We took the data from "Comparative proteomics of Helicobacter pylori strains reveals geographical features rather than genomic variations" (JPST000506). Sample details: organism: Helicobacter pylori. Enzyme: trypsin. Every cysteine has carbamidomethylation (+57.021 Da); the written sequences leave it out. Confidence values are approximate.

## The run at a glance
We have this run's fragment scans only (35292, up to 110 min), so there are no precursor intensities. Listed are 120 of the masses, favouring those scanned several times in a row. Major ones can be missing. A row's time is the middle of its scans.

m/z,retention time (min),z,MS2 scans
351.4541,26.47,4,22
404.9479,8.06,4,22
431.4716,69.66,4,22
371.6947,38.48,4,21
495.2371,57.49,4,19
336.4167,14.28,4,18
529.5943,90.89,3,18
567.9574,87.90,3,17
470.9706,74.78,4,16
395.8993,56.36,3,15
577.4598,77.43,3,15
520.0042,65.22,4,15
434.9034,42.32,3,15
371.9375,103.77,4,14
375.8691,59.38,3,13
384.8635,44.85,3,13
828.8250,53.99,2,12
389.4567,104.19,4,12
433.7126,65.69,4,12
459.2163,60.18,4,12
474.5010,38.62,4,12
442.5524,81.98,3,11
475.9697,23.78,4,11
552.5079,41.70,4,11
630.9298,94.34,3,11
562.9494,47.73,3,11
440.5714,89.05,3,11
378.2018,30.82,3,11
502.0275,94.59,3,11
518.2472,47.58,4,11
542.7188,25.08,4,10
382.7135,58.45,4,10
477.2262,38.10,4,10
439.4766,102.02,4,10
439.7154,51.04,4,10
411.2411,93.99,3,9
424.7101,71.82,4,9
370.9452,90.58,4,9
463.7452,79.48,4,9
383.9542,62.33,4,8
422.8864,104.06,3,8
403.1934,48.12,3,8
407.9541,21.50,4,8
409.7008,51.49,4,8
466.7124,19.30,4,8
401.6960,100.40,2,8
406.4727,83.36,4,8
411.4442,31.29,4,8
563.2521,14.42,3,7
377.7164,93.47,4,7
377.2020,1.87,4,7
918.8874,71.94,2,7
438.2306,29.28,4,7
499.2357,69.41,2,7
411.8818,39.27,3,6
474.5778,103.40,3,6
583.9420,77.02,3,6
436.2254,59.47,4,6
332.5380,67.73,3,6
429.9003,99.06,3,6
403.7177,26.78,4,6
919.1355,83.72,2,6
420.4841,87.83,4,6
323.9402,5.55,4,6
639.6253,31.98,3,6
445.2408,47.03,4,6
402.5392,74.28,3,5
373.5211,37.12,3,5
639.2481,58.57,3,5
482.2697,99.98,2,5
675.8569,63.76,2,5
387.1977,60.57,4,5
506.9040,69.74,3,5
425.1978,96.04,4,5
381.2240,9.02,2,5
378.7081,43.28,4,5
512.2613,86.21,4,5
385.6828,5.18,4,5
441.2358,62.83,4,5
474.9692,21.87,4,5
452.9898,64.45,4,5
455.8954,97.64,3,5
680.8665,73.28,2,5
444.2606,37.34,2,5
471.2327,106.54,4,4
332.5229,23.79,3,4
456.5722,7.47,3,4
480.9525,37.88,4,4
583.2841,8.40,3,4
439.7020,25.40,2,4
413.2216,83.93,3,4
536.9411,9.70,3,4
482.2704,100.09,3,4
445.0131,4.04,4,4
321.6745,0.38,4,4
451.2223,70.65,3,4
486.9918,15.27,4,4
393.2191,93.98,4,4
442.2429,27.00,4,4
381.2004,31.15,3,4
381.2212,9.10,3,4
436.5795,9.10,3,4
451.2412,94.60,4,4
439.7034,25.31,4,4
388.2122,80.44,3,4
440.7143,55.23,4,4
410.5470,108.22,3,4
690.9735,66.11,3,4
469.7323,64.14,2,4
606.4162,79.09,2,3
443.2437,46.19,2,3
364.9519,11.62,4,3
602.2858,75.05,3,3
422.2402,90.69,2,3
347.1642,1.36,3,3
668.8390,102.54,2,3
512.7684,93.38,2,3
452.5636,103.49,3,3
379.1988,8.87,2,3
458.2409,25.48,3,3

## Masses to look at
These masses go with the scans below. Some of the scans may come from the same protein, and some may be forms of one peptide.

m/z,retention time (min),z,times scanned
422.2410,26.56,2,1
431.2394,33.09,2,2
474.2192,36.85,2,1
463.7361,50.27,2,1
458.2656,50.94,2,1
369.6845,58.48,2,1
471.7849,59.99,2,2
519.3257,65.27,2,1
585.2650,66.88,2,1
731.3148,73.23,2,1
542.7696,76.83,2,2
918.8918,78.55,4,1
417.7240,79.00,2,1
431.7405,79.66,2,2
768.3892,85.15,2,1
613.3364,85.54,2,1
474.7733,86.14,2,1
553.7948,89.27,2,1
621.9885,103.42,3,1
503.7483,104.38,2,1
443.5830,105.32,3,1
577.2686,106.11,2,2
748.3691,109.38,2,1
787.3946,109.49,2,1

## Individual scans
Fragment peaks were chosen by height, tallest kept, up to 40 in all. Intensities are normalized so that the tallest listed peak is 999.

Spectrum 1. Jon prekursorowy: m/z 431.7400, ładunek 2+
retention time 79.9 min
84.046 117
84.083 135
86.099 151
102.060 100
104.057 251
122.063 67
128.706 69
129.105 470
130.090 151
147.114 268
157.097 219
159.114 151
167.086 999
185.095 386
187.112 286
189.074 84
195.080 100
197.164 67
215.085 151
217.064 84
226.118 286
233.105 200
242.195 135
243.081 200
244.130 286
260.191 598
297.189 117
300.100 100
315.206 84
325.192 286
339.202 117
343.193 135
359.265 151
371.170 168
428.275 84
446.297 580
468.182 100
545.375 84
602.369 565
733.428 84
First choice: EMGVSVLK
Conf.: 0.99
Next best: none
From: a variant or close relative of Acetyl-CoA acetyltransferase (thlA, A0AAD1DAX2)
Ion assignments:
260.191: y2
446.297: y4
602.369: y6
129.105: y1-H2O
226.118: internal-GVS-H2O
244.130: internal-GVS
147.114: y1
243.081: b2-H2O
130.090: y1-NH3
359.265: y3
84.083: imm K-NH3
343.193: internal-GVSV
84.046: imm E-H2O
300.100: b3-H2O
428.275: y4-H2O
545.375: y5
733.428: y7

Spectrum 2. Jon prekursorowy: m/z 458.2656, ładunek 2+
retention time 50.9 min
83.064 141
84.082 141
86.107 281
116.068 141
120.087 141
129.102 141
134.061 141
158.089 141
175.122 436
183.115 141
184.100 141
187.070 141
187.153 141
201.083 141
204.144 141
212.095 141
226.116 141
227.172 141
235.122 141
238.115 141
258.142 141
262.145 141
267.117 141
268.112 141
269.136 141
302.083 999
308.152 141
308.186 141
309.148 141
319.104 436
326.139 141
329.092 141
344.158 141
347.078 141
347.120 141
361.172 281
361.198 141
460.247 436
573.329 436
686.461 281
First choice: QTLLVGER
Conf.: 0.99
Next best: none
From: Metalloendopeptidase like protein (NCTC13338_01021, A0A377IRH3)
Ion assignments:
175.122: y1
460.247: y4
573.329: y5
361.172: y3
158.089: y1-NH3
212.095: b2-H2O
344.158: y3-NH3

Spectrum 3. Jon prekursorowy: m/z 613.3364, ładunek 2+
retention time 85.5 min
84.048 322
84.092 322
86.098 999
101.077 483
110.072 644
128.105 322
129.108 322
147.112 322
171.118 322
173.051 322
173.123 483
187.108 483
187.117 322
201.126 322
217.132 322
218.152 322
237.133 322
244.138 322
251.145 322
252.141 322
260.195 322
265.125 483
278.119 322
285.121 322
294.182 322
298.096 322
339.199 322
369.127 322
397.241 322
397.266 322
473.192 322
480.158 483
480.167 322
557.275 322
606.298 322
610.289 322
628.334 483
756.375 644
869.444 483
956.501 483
First choice: LGVSIQACHLK
Conf.: 0.99
Next best: none
From: a variant or close relative of Periplasmic protein (HGK51_03405, A0ABD7CD27)
Ion assignments:
86.098: imm L/I
110.072: imm H
756.375: y6
628.334: y5
869.444: y7
956.501: y8
147.112: y1
171.118: b2
260.195: y2
339.199: b4-H2O
369.127: internal-ACH
397.266: y3
557.275: y4

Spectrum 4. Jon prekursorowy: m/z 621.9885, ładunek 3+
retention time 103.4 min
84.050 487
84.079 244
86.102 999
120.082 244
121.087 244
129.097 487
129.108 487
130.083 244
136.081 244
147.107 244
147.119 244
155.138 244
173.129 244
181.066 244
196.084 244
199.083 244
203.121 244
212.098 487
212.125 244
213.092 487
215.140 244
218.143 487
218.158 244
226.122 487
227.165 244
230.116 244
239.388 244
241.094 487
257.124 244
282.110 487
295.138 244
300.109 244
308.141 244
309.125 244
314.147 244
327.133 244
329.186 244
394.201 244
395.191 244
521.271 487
First choice: QESLLVDKDTTLSSEAK
Conf.: 0.60
Next best: none
From: Ferrous iron transport protein B (feoB, A0A7K1P232), if the peptide is right
Ion assignments:
218.143: y2
521.271: y5
84.079: imm K-NH3
130.083: y1-NH3
147.107: y1
230.116: a2
327.133: b3-H2O
329.186: y3-H2O

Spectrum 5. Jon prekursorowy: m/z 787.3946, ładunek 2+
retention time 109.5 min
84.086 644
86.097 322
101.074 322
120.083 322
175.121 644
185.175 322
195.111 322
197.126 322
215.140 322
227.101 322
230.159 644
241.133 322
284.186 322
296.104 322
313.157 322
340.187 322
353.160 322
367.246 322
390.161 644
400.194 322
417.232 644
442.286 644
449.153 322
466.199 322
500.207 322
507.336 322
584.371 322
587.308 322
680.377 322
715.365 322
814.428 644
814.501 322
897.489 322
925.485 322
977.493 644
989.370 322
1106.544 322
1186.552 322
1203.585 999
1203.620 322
First choice: ELQPEYVQGINQR
Conf.: 0.99
Next best: none
From: Restriction endonuclease (B0X56_08915, A0ABD6QUT5)
Ion assignments:
175.121: y1
390.161: internal-PEY
417.232: y3
814.428: y7
977.493: y8
86.097: imm L/I
215.140: a2
400.194: y3-NH3
587.308: y5
715.365: y6
1106.544: y9
1186.552: y10-NH3
1203.620: y10

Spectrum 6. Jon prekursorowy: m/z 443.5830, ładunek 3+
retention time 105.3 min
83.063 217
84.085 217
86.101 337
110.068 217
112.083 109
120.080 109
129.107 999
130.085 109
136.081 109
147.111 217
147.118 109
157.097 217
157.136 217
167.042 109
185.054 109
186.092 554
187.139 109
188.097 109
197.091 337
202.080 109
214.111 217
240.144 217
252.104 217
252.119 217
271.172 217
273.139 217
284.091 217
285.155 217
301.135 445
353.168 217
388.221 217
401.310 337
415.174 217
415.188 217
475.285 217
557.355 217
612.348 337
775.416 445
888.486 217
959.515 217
First choice: GVVNAIYHNTIK
Conf.: 0.99
Next best: none
From: Glycosyltransferase family 8 protein (HG562_05355, A0AAE7P6K4)
Ion assignments:
129.107: a2
775.416: y6
612.348: y5
147.111: y1
157.097: b2
285.155: internal-VNA
353.168: b4-NH3
388.221: y6++
415.174: internal-YHN
475.285: y4
888.486: y7
959.515: y8
130.085: y1-NH3

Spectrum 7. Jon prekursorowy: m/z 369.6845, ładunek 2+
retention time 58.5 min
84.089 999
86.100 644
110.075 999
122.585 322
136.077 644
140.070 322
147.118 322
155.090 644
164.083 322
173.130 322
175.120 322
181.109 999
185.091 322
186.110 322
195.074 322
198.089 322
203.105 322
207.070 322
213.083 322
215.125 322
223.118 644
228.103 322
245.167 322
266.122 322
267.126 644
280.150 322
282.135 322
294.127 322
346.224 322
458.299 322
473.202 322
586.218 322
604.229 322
First choice: unassigned

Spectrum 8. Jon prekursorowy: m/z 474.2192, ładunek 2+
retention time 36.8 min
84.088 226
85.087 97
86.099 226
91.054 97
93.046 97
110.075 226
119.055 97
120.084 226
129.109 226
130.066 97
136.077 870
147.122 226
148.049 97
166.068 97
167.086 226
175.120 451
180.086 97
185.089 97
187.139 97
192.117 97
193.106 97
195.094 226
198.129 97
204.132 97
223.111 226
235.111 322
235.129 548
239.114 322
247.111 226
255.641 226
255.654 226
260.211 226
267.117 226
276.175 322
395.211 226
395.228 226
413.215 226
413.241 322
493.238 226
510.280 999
First choice: [-17.0265]-QYYPHTR
Conf.: 0.99
Next best: none
From: Uncharacterized protein HP_0396 (HP_0396, O25157) (or a close relative)
Ion assignments:
510.280: y4
136.077: imm Y
175.120: y1
276.175: y2
247.111: a2
255.641: y4++
395.211: y3-H2O
413.215: y3
493.238: y4-NH3

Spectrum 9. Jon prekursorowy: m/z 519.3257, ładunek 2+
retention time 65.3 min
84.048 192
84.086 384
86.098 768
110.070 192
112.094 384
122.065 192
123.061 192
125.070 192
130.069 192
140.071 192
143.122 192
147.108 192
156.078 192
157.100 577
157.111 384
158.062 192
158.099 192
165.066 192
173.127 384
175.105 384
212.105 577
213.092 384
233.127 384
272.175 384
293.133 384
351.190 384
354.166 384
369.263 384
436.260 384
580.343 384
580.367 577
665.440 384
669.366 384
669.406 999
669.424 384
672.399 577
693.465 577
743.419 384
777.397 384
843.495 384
First choice: LVRPNIIGR
Conf.: 0.90
Next best: none
From: Outer membrane protein (F7218_01440, A0A7K1NYR6)
Ion assignments:
669.406: y6
86.098: imm L/I
580.367: b5
693.465: b6
157.111: y1-H2O
369.263: b3
665.440: a6

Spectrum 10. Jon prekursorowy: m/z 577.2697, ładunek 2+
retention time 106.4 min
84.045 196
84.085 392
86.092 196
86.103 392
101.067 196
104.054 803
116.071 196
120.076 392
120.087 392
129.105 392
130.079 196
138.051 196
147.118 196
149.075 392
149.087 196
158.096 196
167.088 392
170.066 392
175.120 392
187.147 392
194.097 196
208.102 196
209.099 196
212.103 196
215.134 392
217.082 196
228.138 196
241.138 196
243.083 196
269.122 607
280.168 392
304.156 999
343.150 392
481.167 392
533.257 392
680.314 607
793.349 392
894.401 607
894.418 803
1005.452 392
First choice: MQTLFNDER
Conf.: 0.99
Next best: none
From: Type II restriction endonuclease subunit R (EGW01_07495, A0A2A6SGT0)
Ion assignments:
304.156: y2
104.054: imm M
894.418: y7
680.314: y5
175.120: y1
343.150: b3-H2O
1005.452: y8-NH3
84.045: imm E-H2O
158.096: y1-NH3
243.083: b2-NH3

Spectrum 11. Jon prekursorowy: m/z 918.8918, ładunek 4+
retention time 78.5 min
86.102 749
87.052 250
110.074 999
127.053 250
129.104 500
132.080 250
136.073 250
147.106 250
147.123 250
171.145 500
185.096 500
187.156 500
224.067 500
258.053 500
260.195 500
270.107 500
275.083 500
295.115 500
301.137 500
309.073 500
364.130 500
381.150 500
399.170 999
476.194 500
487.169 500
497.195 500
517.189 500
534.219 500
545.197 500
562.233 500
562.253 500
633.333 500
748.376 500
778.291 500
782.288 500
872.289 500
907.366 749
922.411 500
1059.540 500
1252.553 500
First choice: NFHYTDENGNGTTINCGGSTNSNGTHSSN[+0.9840]GTNTLK
Conf.: 0.45
Next best: NFHYTDENGNGTTINCGGSTNSDGTHSSNGTNTLK (prob. 0.35)
From: a variant or close relative of HopQ (hopQ, Q3KRX2), if the peptide is right
Ion assignments (best match):
110.074: imm H
399.170: b3
907.366: b7
129.104: y1-H2O
260.195: y2
381.150: b6-NH3++
517.189: internal-HYTD
545.197: b4-NH3
562.233: b4
633.333: y6
748.376: y7
778.291: b6
922.411: y9
1059.540: y10
87.052: a1
136.073: imm Y
147.106: y1

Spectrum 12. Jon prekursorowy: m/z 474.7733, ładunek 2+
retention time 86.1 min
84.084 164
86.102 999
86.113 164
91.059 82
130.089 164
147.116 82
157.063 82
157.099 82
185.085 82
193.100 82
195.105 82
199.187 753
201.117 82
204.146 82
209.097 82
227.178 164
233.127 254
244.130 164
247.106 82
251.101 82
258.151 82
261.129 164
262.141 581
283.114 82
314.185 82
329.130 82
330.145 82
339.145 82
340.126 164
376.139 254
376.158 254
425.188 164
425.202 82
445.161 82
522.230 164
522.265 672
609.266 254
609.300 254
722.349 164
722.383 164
First choice: IIISPYDK
Conf.: 0.99
Next best: none
From: Carbamoyltransferase (AA973_00235, A0A1A9H8K9)
Ion assignments:
199.187: a2
522.265: y4
262.141: y2
376.158: internal-PYD
609.300: y5
84.084: imm K-NH3
130.089: y1-NH3
227.178: b2
244.130: y2-H2O
722.383: y6
147.116: y1
425.202: y3

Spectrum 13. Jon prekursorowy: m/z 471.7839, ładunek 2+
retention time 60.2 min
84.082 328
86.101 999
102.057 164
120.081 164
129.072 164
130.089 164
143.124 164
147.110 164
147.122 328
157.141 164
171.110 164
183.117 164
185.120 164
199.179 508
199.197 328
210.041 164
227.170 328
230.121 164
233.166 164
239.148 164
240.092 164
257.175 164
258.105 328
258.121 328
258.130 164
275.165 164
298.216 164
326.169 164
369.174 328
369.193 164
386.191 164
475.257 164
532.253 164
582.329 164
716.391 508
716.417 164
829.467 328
First choice: ILALGAEQK
Conf.: 0.99
Next best: none
From: Carbamoyltransferase (AA973_00235, A0A1A9H8K9)
Ion assignments:
199.179: a2
716.391: y7
227.170: b2
258.105: internal-GAE
829.467: y8
130.089: y1-NH3
147.110: y1
240.092: internal-GAE-H2O
258.130: y5-NH3++
275.165: y2
298.216: b3
386.191: y3-H2O
475.257: y4
532.253: y5

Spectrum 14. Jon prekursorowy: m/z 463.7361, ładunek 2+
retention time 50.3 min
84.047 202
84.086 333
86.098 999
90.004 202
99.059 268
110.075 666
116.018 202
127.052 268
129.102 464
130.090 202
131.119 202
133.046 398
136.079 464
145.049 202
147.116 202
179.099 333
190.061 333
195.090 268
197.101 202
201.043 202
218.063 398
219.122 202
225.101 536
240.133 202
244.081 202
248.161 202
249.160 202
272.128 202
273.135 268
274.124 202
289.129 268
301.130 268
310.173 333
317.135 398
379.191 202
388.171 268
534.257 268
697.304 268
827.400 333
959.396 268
First choice: VGDIYMTK
Conf.: 0.99
Next best: none
From: Lipoprotein (HG562_02740, A0AAE7TS54)
Ion assignments:
86.098: imm L/I
129.102: a2
136.079: imm Y
827.400: y7
130.090: y1-NH3
147.116: y1
248.161: y2
272.128: b3
379.191: y3

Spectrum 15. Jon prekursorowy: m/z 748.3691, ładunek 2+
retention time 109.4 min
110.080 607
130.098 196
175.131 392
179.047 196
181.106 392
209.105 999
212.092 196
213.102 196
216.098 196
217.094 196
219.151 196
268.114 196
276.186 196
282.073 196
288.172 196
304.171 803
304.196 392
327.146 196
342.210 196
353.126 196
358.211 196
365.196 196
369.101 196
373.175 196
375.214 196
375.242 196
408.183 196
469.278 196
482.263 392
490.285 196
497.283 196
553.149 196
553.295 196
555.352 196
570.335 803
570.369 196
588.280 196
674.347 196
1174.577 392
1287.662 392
First choice: HAIFVNEDAPNLR
Conf.: 0.90
Next best: none
From: Uncharacterized protein HP_0396 (HP_0396, O25157) (or a close relative)
Ion assignments:
209.105: b2
304.171: b3-H2O
570.335: y5
181.106: a2
482.263: y4-NH3
1174.577: y10
1287.662: y11
553.295: y5-NH3

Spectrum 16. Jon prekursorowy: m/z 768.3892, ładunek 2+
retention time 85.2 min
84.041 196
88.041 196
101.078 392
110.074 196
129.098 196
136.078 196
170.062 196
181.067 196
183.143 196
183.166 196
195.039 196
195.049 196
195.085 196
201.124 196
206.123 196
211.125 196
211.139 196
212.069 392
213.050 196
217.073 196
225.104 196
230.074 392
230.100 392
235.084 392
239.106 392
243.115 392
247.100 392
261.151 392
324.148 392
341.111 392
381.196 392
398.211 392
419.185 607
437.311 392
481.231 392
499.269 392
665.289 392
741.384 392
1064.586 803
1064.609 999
First choice: DNQNPLILETHNK
Conf.: 0.99
Next best: none
From: a variant or close relative of Glucose-6-phosphate 1-dehydrogenase (zwf, A0A1Q9J8N1)
Ion assignments:
1064.609: y9
212.069: b2-H2O
230.074: b2
261.151: y2
341.111: b3-NH3
381.196: y3-NH3
398.211: y3
437.311: internal-PLIL
481.231: internal-LETH
499.269: y4
665.289: b6-NH3
741.384: y6
84.041: imm E-H2O
88.041: a1
110.074: imm H
129.098: y1-H2O
213.050: b2-NH3

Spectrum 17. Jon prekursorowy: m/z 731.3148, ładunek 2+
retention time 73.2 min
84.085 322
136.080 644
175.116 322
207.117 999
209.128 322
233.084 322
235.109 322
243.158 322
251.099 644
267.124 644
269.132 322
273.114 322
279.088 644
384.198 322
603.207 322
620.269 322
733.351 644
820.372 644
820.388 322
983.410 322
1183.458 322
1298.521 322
First choice: YDEAYSLNSEDR
Conf.: 0.99
Next best: none
From: Sodium:calcium antiporter (AM496_07230, A0ABD4B457)
Ion assignments:
136.080: a1
251.099: a2
279.088: b2
733.351: y6
820.372: y7
175.116: y1
273.114: y2-NH3
603.207: y5-NH3
620.269: y5
983.410: y8
1183.458: y10
1298.521: y11

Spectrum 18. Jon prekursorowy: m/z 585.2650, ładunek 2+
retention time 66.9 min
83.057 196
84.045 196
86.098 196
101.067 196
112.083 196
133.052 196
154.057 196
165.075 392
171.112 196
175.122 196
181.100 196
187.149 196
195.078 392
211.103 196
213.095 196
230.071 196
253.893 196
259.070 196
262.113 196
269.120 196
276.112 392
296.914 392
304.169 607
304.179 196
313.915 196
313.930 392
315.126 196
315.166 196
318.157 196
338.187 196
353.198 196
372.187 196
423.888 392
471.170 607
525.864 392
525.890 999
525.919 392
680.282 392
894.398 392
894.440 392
First choice: M[+15.9949]QTLFNDER
Conf.: 0.99
Next best: none
From: Type II restriction endonuclease subunit R (EGW01_07495, A0A2A6SGT0)
Ion assignments:
304.169: y2
276.112: b2
680.282: y5
894.440: y7
84.045: imm E-H2O
86.098: imm L/I
175.122: y1
259.070: b2-NH3

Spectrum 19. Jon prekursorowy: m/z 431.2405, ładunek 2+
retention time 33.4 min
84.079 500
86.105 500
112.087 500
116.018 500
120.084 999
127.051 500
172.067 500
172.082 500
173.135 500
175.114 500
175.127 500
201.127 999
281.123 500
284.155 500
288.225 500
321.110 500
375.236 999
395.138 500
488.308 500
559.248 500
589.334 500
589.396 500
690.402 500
First choice: GNTTISLR
Conf.: 0.99
Next best: none
From: Urease accessory protein UreH (ureH, Q09067)
Ion assignments:
112.087: imm R-NH3
172.067: b2
175.114: y1
488.308: y4
690.402: y6

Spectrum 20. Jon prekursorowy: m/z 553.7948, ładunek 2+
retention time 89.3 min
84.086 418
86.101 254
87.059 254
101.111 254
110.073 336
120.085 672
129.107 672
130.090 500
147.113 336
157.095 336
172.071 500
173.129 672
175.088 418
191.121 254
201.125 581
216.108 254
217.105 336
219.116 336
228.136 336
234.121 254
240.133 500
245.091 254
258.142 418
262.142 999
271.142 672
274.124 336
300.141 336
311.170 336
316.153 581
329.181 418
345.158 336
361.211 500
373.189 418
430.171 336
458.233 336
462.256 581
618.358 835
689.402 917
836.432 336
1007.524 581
First choice: VGNFAGVTVDK
Conf.: 0.99
Next best: none
From: Ferrous iron transport protein B (feoB, A0A7K1P232)
Ion assignments:
262.142: y2
689.402: y7
618.358: y6
129.107: a2
173.129: internal-VT-CO
271.142: b3
201.125: internal-VT
316.153: internal-TVD
462.256: y4
1007.524: y10
130.090: y1-NH3
172.071: internal-GN
361.211: y3
329.181: internal-AGVT
147.113: y1
157.095: b2
219.116: internal-FA
228.136: internal-AGV
836.432: y8
101.111: imm K
191.121: internal-FA-CO

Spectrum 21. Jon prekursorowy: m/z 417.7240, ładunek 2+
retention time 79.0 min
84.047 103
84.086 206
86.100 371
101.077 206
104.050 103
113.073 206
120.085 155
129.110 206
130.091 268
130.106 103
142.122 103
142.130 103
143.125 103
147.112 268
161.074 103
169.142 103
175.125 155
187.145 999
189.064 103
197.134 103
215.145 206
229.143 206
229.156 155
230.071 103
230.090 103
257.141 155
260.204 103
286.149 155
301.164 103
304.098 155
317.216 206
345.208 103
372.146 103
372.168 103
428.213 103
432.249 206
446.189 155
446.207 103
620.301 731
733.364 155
First choice: TLGMDGLK
Conf.: 0.99
Next best: none
From: ABC transporter permease (HG562_03190, A0AAE7P6K7)
Ion assignments:
187.145: a2
620.301: y6
130.091: y1-NH3
147.112: y1
215.145: b2
317.216: y3
432.249: y4
304.098: internal-GMD
733.364: y7
104.050: imm M
197.134: b2-H2O
260.204: y2

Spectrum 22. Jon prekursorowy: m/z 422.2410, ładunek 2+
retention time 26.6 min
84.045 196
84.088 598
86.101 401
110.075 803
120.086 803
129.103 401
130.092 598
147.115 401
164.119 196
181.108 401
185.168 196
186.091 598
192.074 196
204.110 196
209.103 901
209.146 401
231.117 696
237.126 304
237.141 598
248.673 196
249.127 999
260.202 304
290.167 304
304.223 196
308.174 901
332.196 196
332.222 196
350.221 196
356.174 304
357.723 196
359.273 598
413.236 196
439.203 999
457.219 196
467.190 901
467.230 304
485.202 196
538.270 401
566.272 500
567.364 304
First choice: EFAHVIK
Conf.: 0.99
Next best: none
From: Aspartate ammonia-lyase (aspA, P56149)
Ion assignments:
249.127: a2
308.174: internal-AHV
467.190: b4-H2O
110.075: imm H
130.092: y1-NH3
359.273: y3
566.272: b5-H2O
129.103: y1-H2O
147.115: y1
260.202: y2
356.174: internal-FAH
567.364: y5
84.045: imm E-H2O
248.673: y4++
350.221: internal-HVI
357.723: y6++
413.236: precursor-H2O++
457.219: a4
485.202: b4

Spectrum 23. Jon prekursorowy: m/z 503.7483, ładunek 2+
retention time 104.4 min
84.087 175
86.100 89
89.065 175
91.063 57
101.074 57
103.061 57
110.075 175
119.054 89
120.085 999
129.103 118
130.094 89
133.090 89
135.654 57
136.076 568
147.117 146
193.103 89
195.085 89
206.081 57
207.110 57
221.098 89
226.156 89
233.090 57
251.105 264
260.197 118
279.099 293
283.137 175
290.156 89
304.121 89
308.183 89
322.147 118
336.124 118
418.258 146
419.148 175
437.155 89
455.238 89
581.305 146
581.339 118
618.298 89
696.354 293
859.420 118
First choice: FYDYGTIK
Conf.: 0.99
Next best: none
From: Lipoprotein (HG562_02740, A0AAE7TS54)
Ion assignments:
120.085: a1
136.076: imm Y
279.099: internal-YD
696.354: y6
251.105: internal-YD-CO
283.137: a2
147.117: y1
418.258: y4
129.103: y1-H2O
260.197: y2
336.124: internal-DYG
581.339: y5
859.420: y7

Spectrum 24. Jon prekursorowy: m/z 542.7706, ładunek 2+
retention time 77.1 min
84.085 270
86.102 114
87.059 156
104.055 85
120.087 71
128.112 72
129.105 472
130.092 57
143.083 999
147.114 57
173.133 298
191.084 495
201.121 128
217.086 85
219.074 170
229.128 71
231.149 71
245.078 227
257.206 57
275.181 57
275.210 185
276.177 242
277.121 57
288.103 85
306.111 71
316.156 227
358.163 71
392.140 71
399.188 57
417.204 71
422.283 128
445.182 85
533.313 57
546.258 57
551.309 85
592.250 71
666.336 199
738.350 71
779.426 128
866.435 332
First choice: SMSIDEFKK
Conf.: 0.99
Next best: none
From: Outer membrane protein (C2842_01640, A0AAC8MZW6)
Ion assignments:
191.084: a2
866.435: y7
666.336: y5
275.210: y2
219.074: b2
422.283: y3
779.426: y6
104.055: imm M
288.103: b3-H2O
551.309: y4
306.111: b3
358.163: internal-IDE
392.140: internal-DEF
147.114: y1
533.313: y4-H2O

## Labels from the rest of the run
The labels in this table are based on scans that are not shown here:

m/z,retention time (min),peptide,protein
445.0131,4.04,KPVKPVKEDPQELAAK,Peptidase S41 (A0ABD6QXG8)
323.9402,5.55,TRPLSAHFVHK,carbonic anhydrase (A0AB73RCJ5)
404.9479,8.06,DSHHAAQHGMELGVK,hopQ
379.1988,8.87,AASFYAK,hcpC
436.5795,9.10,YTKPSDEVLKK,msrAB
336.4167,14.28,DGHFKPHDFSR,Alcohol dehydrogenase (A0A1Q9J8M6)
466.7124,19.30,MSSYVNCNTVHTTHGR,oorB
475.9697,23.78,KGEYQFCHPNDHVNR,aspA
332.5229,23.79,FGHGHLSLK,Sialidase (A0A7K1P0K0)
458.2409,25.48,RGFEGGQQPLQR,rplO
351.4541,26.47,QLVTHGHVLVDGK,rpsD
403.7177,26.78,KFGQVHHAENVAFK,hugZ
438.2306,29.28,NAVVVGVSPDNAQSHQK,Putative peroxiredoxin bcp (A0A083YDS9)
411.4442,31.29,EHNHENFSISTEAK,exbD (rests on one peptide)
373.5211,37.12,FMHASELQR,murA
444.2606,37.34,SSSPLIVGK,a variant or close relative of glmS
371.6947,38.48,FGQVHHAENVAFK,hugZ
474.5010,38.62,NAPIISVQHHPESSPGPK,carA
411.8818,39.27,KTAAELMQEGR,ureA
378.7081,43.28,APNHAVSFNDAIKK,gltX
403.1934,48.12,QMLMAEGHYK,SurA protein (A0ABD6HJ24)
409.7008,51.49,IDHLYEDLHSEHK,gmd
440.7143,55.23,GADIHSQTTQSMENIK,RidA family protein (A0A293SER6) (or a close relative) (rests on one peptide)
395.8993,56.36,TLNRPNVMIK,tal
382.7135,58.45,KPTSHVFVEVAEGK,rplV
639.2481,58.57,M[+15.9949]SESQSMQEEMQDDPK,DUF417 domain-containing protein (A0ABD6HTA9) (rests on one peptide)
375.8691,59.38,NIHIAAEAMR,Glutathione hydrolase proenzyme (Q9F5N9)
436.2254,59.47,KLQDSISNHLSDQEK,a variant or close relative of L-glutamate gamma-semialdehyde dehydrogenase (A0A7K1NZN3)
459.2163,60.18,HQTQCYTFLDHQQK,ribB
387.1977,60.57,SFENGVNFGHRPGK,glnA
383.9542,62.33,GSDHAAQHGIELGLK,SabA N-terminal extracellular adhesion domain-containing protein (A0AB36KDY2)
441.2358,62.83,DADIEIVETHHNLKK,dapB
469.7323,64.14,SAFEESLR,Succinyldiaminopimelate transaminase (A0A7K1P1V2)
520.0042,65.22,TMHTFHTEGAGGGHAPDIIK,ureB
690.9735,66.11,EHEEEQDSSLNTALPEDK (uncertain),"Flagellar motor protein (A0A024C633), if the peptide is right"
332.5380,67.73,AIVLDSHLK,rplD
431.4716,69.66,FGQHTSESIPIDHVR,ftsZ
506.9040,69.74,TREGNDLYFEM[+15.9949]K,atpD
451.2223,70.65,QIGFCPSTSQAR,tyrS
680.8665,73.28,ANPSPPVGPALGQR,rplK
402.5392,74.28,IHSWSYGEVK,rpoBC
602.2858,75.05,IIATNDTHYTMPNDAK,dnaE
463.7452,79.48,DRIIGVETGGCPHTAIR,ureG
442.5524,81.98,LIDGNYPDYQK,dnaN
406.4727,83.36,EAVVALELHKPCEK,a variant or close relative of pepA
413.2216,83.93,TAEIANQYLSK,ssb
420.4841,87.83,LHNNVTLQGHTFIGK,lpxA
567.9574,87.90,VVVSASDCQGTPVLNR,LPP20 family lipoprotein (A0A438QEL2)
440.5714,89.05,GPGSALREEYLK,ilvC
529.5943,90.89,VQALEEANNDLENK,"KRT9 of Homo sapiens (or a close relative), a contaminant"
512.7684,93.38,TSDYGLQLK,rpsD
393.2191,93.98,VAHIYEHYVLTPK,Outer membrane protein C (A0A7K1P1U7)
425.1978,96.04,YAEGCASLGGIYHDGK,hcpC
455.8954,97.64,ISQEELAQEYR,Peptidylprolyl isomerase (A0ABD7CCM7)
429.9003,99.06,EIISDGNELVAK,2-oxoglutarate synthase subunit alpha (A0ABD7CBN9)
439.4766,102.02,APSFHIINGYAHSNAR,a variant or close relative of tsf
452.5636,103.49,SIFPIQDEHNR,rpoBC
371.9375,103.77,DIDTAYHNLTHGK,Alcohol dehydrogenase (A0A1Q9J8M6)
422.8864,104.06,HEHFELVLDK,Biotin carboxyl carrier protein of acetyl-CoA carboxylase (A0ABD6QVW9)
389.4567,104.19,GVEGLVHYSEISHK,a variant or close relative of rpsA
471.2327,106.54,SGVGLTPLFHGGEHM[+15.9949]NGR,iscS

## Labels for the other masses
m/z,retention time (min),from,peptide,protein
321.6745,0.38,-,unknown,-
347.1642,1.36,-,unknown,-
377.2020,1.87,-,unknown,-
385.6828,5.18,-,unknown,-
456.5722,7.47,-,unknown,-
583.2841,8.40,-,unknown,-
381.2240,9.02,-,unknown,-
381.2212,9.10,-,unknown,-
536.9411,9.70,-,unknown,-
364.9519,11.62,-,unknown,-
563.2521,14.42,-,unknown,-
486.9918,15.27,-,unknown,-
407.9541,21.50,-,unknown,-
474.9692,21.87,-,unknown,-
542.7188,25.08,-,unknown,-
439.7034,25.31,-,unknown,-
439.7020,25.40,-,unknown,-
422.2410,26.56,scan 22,EFAHVIK,aspA
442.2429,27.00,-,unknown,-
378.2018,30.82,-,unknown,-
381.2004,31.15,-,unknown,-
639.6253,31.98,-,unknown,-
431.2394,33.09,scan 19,GNTTISLR,ureH
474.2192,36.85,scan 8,[-17.0265]-QYYPHTR,HP_0396 (or a close relative)
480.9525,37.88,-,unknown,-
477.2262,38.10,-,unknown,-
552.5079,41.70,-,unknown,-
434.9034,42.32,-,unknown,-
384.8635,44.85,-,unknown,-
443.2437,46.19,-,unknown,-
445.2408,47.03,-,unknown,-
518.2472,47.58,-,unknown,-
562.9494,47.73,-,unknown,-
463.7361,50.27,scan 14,VGDIYMTK,Lipoprotein (A0AAE7TS54)
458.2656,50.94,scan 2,QTLLVGER,Metalloendopeptidase like protein (A0A377IRH3)
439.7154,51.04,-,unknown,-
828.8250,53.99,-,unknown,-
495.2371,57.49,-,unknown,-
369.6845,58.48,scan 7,unknown,-
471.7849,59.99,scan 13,ILALGAEQK,Carbamoyltransferase (A0A1A9H8K9)
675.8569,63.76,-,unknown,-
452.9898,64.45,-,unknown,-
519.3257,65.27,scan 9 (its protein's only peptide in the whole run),LVRPNIIGR,Outer membrane protein (A0A7K1NYR6) (rests on one peptide)
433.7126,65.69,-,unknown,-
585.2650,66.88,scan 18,M[+15.9949]QTLFNDER,Type II restriction endonuclease subunit R (A0A2A6SGT0)
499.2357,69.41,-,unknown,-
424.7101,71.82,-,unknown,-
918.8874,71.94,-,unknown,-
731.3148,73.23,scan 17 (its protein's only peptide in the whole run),YDEAYSLNSEDR,Sodium:calcium antiporter (A0ABD4B457) (rests on one peptide)
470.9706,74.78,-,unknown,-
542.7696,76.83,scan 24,SMSIDEFKK,Outer membrane protein (A0AAC8MZW6)
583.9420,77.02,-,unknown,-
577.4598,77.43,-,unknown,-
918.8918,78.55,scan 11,NFHYTDENGNGTTINCGGSTNSNGTHSSN[+0.9840]GTNTLK (only a guess),"a variant or close relative of hopQ, if the peptide is right"
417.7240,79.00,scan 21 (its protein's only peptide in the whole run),TLGMDGLK,ABC transporter permease (A0AAE7P6K7) (rests on one peptide)
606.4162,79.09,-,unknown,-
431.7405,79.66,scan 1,EMGVSVLK,a variant or close relative of thlA
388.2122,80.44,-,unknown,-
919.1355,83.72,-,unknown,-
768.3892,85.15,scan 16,DNQNPLILETHNK,a variant or close relative of zwf
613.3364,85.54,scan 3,LGVSIQACHLK,a variant or close relative of Periplasmic protein (A0ABD7CD27)
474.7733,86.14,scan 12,IIISPYDK,Carbamoyltransferase (A0A1A9H8K9)
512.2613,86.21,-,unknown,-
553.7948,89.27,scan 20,VGNFAGVTVDK,feoB
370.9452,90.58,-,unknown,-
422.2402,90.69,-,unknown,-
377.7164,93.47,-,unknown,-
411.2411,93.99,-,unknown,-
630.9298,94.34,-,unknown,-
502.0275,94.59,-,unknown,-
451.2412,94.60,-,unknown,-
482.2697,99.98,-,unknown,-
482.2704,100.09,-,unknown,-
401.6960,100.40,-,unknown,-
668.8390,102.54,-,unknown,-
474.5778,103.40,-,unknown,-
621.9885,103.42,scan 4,QESLLVDKDTTLSSEAK (uncertain),"feoB, if the peptide is right"
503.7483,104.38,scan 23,FYDYGTIK,Lipoprotein (A0AAE7TS54)
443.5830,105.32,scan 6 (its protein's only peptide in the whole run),GVVNAIYHNTIK,Glycosyltransferase family 8 protein (A0AAE7P6K4) (rests on one peptide)
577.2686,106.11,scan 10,MQTLFNDER,Type II restriction endonuclease subunit R (A0A2A6SGT0)
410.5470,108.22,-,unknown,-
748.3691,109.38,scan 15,HAIFVNEDAPNLR,HP_0396 (or a close relative)
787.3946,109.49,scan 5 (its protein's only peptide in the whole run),ELQPEYVQGINQR,Restriction endonuclease (A0ABD6QUT5) (rests on one peptide)

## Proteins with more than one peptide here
- Scans 8 and 15: 2 peptides of Uncharacterized protein HP_0396 (HP_0396, O25157). These scans cover residues 391-403 and 481-487 of its 616 residues. Each could also come from a close relative.
- Scans 12 and 13: 2 peptides of Carbamoyltransferase (AA973_00235, A0A1A9H8K9). These scans cover residues 68-75 and 395-403 of its 750 residues.
- Scans 14 and 23: 2 peptides of Lipoprotein (HG562_02740, A0AAE7TS54). These scans cover residues 67-74 and 92-99 of its 205 residues.